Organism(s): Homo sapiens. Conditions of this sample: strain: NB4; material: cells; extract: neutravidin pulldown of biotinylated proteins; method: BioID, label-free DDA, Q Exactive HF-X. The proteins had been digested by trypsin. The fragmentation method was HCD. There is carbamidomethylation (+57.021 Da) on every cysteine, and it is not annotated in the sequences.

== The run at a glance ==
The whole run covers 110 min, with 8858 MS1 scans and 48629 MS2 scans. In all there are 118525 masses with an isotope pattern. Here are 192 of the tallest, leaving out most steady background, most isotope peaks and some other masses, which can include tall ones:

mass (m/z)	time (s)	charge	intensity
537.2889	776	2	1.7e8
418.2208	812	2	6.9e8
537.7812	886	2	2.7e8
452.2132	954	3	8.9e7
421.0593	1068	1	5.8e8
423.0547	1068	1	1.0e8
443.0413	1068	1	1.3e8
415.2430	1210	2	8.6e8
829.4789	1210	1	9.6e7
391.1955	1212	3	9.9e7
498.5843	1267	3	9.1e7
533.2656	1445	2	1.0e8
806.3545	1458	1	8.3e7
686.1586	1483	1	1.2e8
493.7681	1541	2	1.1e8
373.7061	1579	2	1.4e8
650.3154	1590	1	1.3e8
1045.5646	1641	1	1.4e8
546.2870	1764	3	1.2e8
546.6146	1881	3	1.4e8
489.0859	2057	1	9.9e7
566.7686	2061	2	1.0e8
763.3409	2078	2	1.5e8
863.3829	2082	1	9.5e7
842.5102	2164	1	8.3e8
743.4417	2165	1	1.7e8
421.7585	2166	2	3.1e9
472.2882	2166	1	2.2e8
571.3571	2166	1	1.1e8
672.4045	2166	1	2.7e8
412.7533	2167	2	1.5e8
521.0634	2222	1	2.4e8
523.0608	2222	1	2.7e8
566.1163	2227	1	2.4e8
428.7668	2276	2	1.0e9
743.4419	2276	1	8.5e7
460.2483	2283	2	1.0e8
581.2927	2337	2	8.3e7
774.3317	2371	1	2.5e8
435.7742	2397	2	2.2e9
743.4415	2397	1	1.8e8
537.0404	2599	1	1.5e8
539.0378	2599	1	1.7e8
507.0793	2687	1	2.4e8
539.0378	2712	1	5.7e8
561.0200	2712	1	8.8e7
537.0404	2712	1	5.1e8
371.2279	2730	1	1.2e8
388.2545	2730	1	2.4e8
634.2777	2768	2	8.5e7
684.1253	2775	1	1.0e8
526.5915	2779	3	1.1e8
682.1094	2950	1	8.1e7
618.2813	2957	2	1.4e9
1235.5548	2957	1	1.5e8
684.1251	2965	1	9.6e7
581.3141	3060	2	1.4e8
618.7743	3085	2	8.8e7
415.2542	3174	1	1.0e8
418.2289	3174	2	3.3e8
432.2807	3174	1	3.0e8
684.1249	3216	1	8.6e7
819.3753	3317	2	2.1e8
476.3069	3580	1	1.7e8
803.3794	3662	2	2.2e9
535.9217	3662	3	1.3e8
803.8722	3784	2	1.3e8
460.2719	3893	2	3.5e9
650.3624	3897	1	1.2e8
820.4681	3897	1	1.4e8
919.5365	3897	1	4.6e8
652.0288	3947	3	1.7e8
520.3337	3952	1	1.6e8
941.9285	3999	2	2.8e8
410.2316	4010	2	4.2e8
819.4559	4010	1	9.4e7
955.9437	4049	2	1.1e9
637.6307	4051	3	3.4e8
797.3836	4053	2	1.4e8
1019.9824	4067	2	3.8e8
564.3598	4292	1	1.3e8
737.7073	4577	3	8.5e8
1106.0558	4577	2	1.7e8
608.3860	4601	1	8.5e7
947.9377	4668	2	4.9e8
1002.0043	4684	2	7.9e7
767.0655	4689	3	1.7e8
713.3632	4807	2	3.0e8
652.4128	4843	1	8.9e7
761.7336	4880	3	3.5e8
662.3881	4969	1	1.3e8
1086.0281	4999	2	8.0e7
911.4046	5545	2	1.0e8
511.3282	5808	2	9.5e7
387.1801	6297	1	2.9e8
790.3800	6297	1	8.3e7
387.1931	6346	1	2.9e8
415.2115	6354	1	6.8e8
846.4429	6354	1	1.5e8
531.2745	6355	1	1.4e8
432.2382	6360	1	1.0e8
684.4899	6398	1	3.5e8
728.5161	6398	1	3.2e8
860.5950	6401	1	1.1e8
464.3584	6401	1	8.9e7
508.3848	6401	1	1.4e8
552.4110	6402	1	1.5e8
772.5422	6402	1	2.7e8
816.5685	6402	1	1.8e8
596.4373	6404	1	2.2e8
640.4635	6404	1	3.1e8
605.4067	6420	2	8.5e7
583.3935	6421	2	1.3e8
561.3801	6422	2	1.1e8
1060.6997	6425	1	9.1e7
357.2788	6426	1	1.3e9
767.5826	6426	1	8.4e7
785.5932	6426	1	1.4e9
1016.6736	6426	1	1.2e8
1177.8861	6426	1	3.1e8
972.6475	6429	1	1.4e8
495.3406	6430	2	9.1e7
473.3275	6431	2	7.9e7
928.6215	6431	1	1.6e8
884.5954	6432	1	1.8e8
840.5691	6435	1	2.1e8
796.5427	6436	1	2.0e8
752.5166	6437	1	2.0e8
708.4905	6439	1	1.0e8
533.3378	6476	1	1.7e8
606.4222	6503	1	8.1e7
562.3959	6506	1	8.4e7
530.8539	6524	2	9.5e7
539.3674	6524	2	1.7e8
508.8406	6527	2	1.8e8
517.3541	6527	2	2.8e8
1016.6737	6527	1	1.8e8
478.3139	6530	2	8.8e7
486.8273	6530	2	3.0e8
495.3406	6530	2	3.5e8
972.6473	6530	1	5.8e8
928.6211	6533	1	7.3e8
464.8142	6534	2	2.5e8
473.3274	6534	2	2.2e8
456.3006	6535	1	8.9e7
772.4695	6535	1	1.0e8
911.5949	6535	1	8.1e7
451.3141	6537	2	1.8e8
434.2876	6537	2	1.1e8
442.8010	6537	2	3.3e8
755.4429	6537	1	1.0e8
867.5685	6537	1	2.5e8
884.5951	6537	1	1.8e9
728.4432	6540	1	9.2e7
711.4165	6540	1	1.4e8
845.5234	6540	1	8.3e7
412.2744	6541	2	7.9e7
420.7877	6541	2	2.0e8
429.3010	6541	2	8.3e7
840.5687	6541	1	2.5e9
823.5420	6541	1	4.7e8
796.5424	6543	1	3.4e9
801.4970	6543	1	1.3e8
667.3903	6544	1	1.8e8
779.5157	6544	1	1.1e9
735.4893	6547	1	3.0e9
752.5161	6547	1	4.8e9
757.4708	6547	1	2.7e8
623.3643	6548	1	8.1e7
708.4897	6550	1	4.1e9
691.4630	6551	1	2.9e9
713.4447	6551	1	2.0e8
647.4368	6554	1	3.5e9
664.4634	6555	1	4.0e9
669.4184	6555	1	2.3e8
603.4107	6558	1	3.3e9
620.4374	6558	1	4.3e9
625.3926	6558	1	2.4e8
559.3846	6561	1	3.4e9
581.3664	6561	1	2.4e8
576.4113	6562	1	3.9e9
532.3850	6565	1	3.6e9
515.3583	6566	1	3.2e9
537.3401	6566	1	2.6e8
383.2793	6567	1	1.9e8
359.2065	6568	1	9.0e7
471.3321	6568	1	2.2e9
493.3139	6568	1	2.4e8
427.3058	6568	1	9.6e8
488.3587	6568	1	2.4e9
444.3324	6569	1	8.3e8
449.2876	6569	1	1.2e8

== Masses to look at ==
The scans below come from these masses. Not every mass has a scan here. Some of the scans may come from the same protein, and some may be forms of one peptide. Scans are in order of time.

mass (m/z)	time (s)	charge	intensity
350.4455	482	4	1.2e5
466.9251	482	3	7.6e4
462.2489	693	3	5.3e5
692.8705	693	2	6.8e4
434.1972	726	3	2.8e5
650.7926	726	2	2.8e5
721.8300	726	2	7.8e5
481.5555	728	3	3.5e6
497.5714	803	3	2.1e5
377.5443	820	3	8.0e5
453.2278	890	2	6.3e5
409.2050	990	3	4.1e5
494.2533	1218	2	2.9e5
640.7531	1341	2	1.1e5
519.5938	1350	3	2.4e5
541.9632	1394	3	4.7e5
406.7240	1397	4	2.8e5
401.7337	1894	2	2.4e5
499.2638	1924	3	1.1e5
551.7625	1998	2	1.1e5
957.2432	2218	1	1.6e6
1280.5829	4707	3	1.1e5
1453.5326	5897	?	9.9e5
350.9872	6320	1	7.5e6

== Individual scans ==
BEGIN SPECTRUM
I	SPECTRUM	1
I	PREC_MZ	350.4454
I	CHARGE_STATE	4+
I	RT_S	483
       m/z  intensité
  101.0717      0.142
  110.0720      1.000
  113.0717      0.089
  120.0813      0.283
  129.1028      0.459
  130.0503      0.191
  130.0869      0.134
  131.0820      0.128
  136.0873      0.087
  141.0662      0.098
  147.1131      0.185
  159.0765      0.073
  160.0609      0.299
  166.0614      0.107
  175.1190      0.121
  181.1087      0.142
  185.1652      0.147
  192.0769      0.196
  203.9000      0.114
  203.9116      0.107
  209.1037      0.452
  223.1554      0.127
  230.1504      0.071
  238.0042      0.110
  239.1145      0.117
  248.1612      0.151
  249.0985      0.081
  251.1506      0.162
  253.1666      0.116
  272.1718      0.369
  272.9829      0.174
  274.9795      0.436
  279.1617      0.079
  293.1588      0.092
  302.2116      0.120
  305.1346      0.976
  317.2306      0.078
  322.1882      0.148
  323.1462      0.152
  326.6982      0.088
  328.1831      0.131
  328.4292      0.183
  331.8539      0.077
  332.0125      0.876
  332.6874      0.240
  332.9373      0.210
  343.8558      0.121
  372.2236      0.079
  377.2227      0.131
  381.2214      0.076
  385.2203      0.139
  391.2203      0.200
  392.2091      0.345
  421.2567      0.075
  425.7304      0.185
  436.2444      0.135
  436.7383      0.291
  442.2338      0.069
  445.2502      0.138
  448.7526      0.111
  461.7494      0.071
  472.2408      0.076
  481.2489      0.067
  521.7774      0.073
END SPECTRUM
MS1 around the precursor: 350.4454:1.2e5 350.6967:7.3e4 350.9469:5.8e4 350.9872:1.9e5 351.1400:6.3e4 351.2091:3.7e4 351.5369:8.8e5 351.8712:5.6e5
Top candidate: AHLVQHQSIHTK (prob. 0.99)
Explained peaks: immonium H (110.0720) | y1-18 (129.1028) | b2 (209.1037) | y11^4 (332.6874) | y11^4 13C (332.9373) | y1 (147.1131) | y7^2 (425.7304) | y2 (248.1612) | b3 (322.1882) | immonium Q (101.0717) | a2 (181.1087) | y3 (385.2203) | y1-17 (130.0869) | b4 (421.2567) | y2-18 (230.1504) | b8-18^2 (442.2338) | y8-17^2 (481.2489)

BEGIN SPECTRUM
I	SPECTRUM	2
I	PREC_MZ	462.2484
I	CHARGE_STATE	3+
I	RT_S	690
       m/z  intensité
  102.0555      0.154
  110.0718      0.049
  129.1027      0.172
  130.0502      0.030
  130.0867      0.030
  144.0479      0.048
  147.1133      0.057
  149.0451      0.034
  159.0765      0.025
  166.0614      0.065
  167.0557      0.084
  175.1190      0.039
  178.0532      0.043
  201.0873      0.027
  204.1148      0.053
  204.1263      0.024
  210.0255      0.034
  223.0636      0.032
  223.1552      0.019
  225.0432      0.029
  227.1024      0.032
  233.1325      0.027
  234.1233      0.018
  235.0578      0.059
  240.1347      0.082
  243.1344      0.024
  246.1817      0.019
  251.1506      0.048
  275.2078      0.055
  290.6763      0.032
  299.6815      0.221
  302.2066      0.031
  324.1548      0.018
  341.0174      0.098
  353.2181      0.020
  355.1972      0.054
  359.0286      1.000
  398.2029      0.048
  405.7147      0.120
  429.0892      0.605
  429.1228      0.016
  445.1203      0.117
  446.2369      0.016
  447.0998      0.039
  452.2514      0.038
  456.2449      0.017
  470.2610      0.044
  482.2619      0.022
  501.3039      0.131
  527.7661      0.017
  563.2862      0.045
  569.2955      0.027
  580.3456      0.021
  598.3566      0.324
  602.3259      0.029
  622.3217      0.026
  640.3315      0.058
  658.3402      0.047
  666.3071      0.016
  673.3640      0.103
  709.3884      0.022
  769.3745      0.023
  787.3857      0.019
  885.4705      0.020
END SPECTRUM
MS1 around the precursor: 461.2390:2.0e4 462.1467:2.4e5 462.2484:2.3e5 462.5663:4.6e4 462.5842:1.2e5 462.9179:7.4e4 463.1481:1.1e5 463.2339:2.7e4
Top candidate: EKLESAEPPEKK (prob. 0.99)
Explained peaks: y5 (598.3566) | y5^2 (299.6815) | y1-18 (129.1027) | a1 (102.0555) | y4 (501.3039) | b2-18 (240.1347) | b6-18 (640.3315) | y1 (147.1133) | y2 (275.2078) | y6-18^2 (355.1972) | b6 (658.3402) | int. PPEK (452.2514) | y5-18^2 (290.6763) | y1-17 (130.0867) | b5-18 (569.2955) | b7-18 (769.3745) | y6-18 (709.3884) | b4-18 (482.2619) | y5-18 (580.3456) | b3-18 (353.2181) | y8 (885.4705) | b7 (787.3857) | int. EPP (324.1548) | p-18^3 (456.2449)

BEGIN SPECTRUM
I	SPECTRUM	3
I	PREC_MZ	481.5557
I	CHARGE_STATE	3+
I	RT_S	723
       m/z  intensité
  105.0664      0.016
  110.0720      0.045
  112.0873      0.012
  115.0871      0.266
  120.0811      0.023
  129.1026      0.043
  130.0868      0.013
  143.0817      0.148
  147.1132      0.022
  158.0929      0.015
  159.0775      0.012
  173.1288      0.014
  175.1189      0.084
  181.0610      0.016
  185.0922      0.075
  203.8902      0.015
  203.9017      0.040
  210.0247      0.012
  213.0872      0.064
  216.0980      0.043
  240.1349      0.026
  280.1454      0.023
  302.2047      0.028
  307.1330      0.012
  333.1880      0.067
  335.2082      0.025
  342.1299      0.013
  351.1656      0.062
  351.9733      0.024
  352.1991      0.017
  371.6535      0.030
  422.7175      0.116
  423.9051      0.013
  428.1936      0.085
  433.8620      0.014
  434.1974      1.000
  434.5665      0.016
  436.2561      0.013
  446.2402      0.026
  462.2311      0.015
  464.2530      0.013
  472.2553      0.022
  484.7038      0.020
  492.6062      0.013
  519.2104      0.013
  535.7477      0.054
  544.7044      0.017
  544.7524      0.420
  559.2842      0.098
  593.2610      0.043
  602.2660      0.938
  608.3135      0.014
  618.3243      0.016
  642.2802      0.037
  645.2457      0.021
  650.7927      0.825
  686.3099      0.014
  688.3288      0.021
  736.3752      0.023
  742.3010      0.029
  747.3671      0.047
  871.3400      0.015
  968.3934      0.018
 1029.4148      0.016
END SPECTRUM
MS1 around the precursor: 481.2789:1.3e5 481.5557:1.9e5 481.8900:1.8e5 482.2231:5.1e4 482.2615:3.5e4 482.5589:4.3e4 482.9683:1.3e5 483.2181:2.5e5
Top candidate: AAPDEDREPESAR (prob. 0.99)
Explained peaks: y11^3 (434.1974) | y10^2 (602.2660) | y11^2 (650.7927) | y9^2 (544.7524) | a2 (115.0871) | b2 (143.0817) | y7^2 (422.7175) | y5 (559.2842) | y1 (175.1189) | int. PD-28 (185.0922) | y3 (333.1880) | int. PD (213.0872) | y9-18^2 (535.7477) | y10-18^2 (593.2610) | y11-17^2 (642.2802) | int. PDEDRE (742.3010) | b3 (240.1349) | y5^2 (280.1454) | y6 (688.3288) | y1-17 (158.0929) | y4 (462.2311) | y12^2 (686.3099) | int. PDE (342.1299) | immonium R-17 (112.0873) | int. SA (159.0775)

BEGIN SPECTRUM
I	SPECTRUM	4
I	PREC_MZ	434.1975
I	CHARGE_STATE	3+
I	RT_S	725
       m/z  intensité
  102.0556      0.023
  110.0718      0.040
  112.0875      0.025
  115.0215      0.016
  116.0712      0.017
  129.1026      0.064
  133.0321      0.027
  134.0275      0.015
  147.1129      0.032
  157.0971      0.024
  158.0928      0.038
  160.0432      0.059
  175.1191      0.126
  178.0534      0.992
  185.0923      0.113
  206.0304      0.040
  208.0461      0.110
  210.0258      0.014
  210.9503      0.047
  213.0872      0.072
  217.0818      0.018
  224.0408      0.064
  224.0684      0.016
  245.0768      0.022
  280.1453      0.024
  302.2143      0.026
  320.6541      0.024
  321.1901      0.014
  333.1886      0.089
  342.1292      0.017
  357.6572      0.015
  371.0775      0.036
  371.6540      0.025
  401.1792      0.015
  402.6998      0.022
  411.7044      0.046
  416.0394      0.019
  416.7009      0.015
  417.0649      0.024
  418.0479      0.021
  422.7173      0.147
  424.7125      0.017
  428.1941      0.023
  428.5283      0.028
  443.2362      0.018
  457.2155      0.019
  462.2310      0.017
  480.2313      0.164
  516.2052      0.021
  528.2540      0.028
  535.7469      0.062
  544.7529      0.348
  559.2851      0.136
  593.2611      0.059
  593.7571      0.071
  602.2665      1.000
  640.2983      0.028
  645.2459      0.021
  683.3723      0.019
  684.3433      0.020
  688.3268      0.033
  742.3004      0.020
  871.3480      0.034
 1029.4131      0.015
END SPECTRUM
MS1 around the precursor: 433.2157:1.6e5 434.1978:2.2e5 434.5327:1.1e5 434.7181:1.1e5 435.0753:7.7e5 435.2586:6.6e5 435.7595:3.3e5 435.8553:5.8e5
Against scan 3, the neutral mass is about 142.07 Da lighter. The peaks in common include scan 3's y3, y4, y5, y5^2, y6, y7^2, y9^2 and y10^2.
Top candidate: PDEDREPESAR (prob. 0.99)
Explained peaks: y10^2 (602.2665) | y9^2 (544.7529) | y8^2 (480.2313) | y7^2 (422.7173) | y5 (559.2851) | y1 (175.1191) | a2 (185.0923) | y3 (333.1886) | b2 (213.0872) | y10-17^2 (593.7571) | y9-18^2 (535.7469) | y10-18^2 (593.2611) | y1-17 (158.0928) | y6 (688.3268) | p-18^3 13C (428.5283) | b6^2 (371.6540) | immonium R-17 (112.0875) | y5^2 (280.1453) | immonium E (102.0556) | p-18^3 (428.1941) | int. DE (245.0768) | int. DEDR (516.2052) | b6 (742.3004) | int. ES (217.0818) | b3 (342.1292) | y4 (462.2310) | int. EDR (401.1792)

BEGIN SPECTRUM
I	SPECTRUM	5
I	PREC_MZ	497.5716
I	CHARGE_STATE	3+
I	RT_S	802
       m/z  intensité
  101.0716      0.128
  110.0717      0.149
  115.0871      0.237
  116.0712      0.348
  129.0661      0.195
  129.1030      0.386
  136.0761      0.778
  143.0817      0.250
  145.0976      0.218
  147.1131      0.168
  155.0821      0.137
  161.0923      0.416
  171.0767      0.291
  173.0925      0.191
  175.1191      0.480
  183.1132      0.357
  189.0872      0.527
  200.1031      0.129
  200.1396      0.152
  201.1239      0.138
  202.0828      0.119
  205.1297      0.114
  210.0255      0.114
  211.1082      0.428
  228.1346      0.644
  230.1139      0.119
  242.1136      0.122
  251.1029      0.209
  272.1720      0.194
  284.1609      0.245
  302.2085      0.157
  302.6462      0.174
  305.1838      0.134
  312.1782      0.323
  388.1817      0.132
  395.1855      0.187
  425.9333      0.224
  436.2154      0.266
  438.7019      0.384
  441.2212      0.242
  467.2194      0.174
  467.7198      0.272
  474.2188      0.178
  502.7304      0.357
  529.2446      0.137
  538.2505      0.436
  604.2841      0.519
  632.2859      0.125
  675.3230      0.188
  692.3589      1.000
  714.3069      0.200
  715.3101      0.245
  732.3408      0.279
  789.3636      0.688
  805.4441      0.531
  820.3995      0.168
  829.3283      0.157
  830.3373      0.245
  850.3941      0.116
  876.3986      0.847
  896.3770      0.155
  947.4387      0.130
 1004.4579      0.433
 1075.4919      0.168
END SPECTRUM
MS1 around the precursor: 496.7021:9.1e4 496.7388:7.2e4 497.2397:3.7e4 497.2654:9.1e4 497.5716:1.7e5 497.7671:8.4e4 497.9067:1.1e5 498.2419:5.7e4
Top candidate: LNSTAGASGGAYEHR (prob. 0.99)
Explained peaks: y8 (876.3986) | immonium Y (136.0761) | y7 (789.3636) | b2 (228.1346) | int. ST (189.0872) | y4 (604.2841) | y1 (175.1191) | y11^2 (538.2505) | y10 (1004.4579) | b2-17 (211.1082) | int. ST-28 (161.0923) | y8^2 (438.7019) | y10^2 (502.7304) | y2 (312.1782) | int. ST-18 (171.0767) | y6 (732.3408) | y6-17 (715.3101) | y3 (441.2212) | int. TA-28 (145.0976) | int. AG (129.0661) | int. TA (173.0925) | y5 (675.3230) | y7^2 (395.1855) | y9^2 (474.2188) | y4^2 (302.6462) | y11 (1075.4919) | a2 (200.1396) | immonium H (110.0717) | int. TA-18 (155.0821) | y11-18^2 (529.2446) | y9 (947.4387) | int. AGA (200.1031) | int. AG-28 (101.0716) | y13^2 (632.2859) | int. NS (202.0828) | int. TAG (230.1139)

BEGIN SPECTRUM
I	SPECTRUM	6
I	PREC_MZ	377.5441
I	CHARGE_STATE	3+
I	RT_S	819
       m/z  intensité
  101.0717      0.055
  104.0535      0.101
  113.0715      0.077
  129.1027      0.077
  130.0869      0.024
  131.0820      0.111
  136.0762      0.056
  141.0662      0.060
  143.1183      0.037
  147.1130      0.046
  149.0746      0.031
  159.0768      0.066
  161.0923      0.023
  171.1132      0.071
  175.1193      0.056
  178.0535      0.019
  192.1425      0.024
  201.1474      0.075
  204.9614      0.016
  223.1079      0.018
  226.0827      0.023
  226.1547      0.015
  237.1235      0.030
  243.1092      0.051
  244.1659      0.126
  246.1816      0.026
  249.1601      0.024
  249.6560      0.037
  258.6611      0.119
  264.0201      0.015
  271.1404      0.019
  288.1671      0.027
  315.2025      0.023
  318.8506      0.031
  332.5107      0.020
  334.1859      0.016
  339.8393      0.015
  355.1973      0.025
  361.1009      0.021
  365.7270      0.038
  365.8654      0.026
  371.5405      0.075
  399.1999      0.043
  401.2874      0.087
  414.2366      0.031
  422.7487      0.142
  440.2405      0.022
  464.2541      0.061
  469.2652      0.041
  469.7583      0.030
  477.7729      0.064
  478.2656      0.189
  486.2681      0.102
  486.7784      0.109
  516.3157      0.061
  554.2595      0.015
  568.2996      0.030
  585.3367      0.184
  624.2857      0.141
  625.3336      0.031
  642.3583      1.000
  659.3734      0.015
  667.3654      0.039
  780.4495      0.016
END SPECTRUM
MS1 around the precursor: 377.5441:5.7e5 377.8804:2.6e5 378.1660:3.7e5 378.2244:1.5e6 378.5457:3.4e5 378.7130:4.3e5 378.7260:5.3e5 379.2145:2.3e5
Top candidate: NAGTSALEVLR (prob. 0.90)
Explained peaks: y4^2 (258.6611) | p-18^3 (371.5405) | y4 (516.3157) | y1 (175.1193) | b3 (243.1092) | y4-18^2 (249.6560) | y5^2 (315.2025) | b3-17 (226.0827)

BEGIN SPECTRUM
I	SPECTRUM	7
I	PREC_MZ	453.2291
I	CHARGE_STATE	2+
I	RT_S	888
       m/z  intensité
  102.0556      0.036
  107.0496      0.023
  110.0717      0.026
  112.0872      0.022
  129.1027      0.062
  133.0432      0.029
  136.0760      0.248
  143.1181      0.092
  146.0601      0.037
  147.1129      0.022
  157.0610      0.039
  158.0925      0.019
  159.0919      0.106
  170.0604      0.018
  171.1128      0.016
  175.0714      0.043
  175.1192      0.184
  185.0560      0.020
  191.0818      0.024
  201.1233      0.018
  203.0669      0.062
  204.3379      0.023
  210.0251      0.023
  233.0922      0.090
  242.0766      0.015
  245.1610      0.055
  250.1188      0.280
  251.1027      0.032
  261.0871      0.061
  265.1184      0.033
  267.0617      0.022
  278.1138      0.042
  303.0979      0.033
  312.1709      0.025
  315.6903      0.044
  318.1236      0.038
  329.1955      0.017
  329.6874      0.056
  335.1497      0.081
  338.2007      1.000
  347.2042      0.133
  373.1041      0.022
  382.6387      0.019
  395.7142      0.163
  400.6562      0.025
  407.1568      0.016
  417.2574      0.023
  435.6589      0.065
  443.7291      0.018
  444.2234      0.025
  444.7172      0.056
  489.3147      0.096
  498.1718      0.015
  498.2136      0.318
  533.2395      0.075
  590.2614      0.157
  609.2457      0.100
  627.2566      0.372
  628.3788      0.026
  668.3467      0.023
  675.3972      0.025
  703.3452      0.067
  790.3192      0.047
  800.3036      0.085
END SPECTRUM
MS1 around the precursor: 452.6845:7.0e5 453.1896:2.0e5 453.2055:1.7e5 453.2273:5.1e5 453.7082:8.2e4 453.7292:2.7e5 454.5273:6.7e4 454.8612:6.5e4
Top candidate: no peptide assigned

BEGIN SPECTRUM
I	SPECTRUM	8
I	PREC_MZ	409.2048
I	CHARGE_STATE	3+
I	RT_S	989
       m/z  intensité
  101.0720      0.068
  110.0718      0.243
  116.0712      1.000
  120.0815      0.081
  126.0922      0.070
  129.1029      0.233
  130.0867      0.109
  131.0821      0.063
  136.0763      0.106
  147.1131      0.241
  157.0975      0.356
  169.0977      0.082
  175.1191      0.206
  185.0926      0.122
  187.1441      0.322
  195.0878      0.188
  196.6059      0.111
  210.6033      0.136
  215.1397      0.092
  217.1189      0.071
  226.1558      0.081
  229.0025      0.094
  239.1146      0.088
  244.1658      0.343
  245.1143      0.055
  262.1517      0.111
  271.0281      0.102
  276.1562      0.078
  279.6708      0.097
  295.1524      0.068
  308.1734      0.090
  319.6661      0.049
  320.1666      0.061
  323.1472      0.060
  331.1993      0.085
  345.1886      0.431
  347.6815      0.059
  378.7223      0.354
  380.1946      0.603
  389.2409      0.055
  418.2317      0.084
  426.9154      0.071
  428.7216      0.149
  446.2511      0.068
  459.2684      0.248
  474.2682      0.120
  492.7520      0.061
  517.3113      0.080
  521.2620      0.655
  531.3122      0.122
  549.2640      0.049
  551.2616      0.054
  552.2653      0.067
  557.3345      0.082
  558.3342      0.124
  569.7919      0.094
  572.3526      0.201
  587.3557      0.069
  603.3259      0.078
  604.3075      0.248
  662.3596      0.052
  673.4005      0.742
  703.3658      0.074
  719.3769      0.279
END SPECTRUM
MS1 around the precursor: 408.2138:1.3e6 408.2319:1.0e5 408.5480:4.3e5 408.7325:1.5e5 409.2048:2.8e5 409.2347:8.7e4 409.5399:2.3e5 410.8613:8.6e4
Top candidate: SPGGAHGMLSSPK (prob. 0.99)
Explained peaks: y11^2 (521.2620) | y12^3 (380.1946) | a2 (157.0975) | y2 (244.1658) | y7 (719.3769) | immonium H (110.0718) | y1 (147.1131) | y1-18 (129.1029) | y8^2 (428.7216) | y5 (531.3122) | b2 (185.0926) | y1-17 (130.0867) | y12^2 (569.7919) | y3 (331.1993) | y4 (418.2317) | y2-18 (226.1558) | y10^2 (492.7520) | int. GGAH (323.1472) | b6-18^2 (245.1143) | y6 (662.3596)

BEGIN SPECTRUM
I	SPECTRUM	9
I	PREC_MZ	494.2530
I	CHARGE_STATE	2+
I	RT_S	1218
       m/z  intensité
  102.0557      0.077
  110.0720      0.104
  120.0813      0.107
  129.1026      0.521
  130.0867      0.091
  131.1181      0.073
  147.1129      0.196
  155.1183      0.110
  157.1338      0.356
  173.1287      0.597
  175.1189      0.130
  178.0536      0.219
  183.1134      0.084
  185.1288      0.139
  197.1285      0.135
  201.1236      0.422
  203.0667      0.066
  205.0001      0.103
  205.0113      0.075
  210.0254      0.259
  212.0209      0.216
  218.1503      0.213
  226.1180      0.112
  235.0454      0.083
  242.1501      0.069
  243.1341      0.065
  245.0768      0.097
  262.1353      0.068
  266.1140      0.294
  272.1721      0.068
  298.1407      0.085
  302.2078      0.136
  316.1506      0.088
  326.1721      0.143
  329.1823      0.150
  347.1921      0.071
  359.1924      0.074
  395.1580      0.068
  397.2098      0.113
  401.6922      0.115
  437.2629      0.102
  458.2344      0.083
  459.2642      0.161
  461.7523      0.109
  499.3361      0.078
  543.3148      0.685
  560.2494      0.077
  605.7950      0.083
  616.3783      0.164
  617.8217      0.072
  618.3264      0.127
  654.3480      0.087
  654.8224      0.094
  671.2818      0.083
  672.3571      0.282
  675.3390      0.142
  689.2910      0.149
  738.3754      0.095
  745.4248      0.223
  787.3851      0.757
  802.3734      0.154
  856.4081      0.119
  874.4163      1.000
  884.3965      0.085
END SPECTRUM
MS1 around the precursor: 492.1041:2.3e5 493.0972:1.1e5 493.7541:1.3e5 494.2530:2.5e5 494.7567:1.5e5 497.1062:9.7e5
Top candidate: LSDEPVEAK (prob. 0.99)
Explained peaks: y8 (874.4163) | y7 (787.3851) | y5 (543.3148) | a2 (173.1287) | y1-18 (129.1026) | b2 (201.1236) | y6 (672.3571) | y2 (218.1503) | y1 (147.1129) | y3-18 (329.1823) | int. EPV (326.1721) | int. PV (197.1285) | y8-18 (856.4081) | int. PVEA (397.2098) | int. DE (245.0768) | y1-17 (130.0867) | b3 (316.1506) | y6-18 (654.3480) | b3-18 (298.1407) | b2-18 (183.1134) | immonium E (102.0557) | y3 (347.1921) | int. SD (203.0667)

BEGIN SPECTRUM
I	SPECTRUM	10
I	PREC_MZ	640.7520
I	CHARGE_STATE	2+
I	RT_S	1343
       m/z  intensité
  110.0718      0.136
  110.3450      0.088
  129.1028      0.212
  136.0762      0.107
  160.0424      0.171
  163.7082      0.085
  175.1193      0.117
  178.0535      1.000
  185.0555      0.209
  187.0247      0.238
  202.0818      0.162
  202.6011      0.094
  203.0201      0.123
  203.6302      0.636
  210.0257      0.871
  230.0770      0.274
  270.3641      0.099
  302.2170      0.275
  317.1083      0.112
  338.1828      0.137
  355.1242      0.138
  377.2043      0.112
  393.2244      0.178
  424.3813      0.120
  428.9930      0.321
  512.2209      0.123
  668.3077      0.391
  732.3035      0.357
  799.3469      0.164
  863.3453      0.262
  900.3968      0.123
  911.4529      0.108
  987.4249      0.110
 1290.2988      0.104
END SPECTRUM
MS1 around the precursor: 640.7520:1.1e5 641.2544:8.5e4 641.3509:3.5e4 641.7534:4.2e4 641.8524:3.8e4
Top candidate: DNSTMGYMM(diox)AK (prob. 0.60); DNSTMGYM(diox)MAK (prob. 0.25)
Explained peaks (best match): y6 (732.3035) | b2 (230.0770) | y7 (863.3453) | y1-18 (129.1028) | a2 (202.0818) | y4 (512.2209) | b3 (317.1083) | immonium Y (136.0762)

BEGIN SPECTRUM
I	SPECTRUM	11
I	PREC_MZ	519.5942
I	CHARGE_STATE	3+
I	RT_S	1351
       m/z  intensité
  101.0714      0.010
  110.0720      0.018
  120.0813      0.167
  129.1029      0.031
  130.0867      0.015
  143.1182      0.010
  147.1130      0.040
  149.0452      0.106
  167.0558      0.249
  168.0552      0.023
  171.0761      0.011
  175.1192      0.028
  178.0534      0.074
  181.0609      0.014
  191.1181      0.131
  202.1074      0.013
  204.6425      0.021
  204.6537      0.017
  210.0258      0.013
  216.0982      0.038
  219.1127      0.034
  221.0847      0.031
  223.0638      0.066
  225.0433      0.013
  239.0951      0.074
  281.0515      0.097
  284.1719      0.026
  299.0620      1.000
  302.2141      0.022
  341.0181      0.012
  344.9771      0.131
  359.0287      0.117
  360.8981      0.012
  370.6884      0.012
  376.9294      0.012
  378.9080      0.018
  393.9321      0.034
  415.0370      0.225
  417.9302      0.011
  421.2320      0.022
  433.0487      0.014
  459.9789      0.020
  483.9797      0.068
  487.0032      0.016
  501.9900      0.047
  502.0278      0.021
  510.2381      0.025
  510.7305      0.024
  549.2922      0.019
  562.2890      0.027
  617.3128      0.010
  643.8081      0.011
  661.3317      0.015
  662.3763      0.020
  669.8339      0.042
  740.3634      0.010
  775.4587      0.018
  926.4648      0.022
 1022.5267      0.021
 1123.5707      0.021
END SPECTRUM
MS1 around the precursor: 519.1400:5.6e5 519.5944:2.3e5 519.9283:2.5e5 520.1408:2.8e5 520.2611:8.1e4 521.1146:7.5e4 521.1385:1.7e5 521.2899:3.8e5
Top candidate: AFSQTSCLIQHHK (prob. 0.99)
Explained peaks: immonium F (120.0813) | a2 (191.1181) | y11^2 (669.8339) | y1 (147.1130) | b2 (219.1127) | y1-18 (129.1029) | y9^2 (562.2890) | y2 (284.1719) | y3 (421.2320) | y8 (1022.5267) | y9 (1123.5707) | y5 (662.3763) | y4 (549.2922) | immonium H (110.0720) | y6 (775.4587) | y1-17 (130.0867) | y10-18^2 (617.3128) | immonium Q (101.0714)

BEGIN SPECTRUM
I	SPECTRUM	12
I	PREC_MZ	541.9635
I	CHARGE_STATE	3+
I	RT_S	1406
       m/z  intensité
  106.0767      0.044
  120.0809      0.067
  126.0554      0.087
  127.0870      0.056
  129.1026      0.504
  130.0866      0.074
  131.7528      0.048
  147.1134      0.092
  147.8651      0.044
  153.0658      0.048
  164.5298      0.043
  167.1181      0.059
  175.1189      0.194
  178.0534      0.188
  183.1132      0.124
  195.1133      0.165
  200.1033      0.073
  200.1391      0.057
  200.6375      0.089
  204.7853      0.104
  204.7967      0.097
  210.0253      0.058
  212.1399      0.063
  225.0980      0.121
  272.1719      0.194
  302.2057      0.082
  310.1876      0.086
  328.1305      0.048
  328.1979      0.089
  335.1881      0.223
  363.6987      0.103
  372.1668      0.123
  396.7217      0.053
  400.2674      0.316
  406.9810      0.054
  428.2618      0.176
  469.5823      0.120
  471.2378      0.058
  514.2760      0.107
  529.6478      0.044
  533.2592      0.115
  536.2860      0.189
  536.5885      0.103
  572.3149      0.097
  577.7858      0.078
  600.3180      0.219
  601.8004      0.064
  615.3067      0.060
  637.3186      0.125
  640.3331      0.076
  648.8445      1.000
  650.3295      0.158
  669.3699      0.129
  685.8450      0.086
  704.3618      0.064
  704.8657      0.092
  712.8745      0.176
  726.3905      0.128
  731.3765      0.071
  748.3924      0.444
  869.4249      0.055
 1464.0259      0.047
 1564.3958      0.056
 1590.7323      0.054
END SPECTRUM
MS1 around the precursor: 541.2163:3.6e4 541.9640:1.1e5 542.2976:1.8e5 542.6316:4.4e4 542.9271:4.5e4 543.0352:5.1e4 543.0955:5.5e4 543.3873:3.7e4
Top candidate: KAQPPQAFRGDGVPR (prob. 0.98)
Explained peaks: y12^2 (648.8445) | y14^2 (748.3924) | y1 (175.1189) | y2 (272.1719) | p-17^3 (536.2860) | y4 (428.2618) | y13^2 (712.8745) | b2-17 (183.1132) | b3 (328.1979) | b3-18 (310.1876) | y12-17^2 (640.3331) | immonium F (120.0809) | b2 (200.1391)

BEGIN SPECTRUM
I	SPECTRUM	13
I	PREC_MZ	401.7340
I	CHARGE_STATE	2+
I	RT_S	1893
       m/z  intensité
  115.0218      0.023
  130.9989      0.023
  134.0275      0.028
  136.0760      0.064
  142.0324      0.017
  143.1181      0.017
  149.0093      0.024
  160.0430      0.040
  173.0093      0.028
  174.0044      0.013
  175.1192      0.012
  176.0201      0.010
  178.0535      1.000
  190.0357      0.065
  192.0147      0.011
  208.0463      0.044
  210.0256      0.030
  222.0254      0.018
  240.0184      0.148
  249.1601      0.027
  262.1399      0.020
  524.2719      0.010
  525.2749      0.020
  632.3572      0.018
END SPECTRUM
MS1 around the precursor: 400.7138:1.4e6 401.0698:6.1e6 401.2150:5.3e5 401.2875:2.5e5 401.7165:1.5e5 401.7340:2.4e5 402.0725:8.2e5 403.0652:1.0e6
Top candidate: AVVMLNR (prob. 0.90)
Explained peaks: y5 (632.3572) | a2 (143.1181) | y1 (175.1192)

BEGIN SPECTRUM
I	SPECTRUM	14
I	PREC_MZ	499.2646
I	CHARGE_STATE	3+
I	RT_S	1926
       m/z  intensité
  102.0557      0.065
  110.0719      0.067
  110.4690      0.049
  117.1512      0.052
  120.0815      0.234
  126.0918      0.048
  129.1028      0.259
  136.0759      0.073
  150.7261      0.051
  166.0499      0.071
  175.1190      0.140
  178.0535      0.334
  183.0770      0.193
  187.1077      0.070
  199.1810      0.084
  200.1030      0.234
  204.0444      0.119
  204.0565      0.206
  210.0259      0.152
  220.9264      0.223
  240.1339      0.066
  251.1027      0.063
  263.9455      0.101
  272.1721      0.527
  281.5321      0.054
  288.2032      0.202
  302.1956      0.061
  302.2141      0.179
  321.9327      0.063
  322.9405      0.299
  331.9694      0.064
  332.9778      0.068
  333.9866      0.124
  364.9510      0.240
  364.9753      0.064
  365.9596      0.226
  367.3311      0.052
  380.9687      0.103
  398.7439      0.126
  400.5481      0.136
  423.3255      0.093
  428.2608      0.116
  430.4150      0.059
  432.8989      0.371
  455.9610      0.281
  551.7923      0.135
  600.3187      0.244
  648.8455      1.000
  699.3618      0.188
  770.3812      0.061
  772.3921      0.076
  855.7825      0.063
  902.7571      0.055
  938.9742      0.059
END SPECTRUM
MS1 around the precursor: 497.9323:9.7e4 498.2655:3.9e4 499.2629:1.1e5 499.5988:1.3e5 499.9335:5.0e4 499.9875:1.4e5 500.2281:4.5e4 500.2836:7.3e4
Against scan 12, the neutral mass is about 128.10 Da lighter. The peaks in common include that scan's y1, y2, y4 and y12^2. Moved by the same mass: scan 12's b3 to 200.1030 (b2 here).
Top candidate: AQPPQAFRGDGVPR (prob. 0.90)
Explained peaks: y12^2 (648.8455) | y2 (272.1721) | y12^3 (432.8989) | b2 (200.1030) | immonium F (120.0815) | b2-17 (183.0770) | y1 (175.1190) | y11^3 (400.5481) | y10^2 (551.7923) | y4 (428.2608)

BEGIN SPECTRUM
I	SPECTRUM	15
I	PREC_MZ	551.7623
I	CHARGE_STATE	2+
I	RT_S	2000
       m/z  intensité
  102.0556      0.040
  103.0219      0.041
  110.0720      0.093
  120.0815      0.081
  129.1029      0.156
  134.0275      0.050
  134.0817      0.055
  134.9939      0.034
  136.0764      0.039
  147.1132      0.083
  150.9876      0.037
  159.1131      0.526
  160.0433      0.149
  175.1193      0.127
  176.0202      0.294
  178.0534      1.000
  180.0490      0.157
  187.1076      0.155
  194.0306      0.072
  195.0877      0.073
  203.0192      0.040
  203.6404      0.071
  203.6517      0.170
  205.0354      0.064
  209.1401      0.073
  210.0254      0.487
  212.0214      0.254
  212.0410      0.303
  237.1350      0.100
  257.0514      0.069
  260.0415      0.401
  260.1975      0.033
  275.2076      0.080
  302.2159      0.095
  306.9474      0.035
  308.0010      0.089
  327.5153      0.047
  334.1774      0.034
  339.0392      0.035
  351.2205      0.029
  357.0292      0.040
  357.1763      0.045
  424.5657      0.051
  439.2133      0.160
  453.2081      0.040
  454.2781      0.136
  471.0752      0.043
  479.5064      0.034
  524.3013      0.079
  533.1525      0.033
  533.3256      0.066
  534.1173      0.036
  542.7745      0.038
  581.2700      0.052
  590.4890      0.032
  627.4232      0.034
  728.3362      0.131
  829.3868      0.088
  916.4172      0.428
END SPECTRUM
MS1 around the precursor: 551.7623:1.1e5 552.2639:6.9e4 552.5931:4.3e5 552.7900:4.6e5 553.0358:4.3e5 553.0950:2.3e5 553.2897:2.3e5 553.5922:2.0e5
Top candidate: SVSTFQYDR (prob. 0.99)
Explained peaks: a2 (159.1131) | y7 (916.4172) | b2 (187.1076) | y5 (728.3362) | y1 (175.1193) | y6 (829.3868) | immonium F (120.0815) | y4 (581.2700) | b4-18 (357.1763) | y3 (453.2081) | immonium Y (136.0764)

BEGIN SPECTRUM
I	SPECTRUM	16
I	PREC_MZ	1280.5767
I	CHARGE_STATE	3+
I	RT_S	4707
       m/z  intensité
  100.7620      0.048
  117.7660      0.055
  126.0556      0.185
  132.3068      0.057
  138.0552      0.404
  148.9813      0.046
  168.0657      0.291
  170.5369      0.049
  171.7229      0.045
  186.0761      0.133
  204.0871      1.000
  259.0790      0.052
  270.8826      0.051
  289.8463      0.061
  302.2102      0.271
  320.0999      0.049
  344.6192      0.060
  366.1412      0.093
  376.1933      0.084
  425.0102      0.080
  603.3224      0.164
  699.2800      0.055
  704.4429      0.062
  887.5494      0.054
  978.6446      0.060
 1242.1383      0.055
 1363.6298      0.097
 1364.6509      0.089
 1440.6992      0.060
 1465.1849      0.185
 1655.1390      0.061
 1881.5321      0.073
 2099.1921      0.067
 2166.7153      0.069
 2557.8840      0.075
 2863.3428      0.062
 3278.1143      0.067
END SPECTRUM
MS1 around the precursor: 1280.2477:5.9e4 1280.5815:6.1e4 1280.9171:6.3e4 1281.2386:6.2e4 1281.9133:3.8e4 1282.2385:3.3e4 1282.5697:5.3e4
Top candidate: not identified

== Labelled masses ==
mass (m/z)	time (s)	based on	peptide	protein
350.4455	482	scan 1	AHLVQHQSIHTK	ZNF655
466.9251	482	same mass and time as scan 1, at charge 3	AHLVQHQSIHTK	ZNF655
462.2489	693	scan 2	EKLESAEPPEKK	ARID3A
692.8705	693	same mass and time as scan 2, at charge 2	EKLESAEPPEKK	ARID3A
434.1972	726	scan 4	PDEDREPESAR	ARID3A
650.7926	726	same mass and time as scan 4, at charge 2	PDEDREPESAR	ARID3A
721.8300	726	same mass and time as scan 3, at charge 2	AAPDEDREPESAR	ARID3A
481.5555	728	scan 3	AAPDEDREPESAR	ARID3A
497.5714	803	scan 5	LNSTAGASGGAYEHR	HNRNPH1
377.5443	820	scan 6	NAGTSALEVLR	CACNA1E
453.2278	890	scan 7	unlabelled	-
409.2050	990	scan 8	SPGGAHGMLSSPK	ARID3A
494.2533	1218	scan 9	LSDEPVEAK	RNASEH2B
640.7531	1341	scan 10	DNSTMGYMM(diox)AK (site uncertain)	HSP90AB1 (or a close relative)
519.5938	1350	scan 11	AFSQTSCLIQHHK	ZNF655
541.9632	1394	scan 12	KAQPPQAFRGDGVPR	ARID3A
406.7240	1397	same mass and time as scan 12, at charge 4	KAQPPQAFRGDGVPR	ARID3A
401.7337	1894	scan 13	AVVMLNR	PTPN2
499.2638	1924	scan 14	AQPPQAFRGDGVPR	ARID3A
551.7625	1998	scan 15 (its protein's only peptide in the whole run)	SVSTFQYDR	ALAS1 (rests on one peptide)
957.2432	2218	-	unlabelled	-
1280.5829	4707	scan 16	unlabelled	-
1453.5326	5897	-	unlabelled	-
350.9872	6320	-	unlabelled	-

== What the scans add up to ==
- Scans 1 and 11: 2 peptides of Zinc finger protein 655 (ZNF655, Q8N720). These scans cover residues 416-428 and 477-488 of its 491 residues.
- Scans 2, 3, 4, 8, 12 and 14: 6 peptides of AT-rich interactive domain-containing protein 3A (ARID3A, Q99856). These scans cover residues 41-53, 176-190, 362-374 and 451-462 of its 593 residues.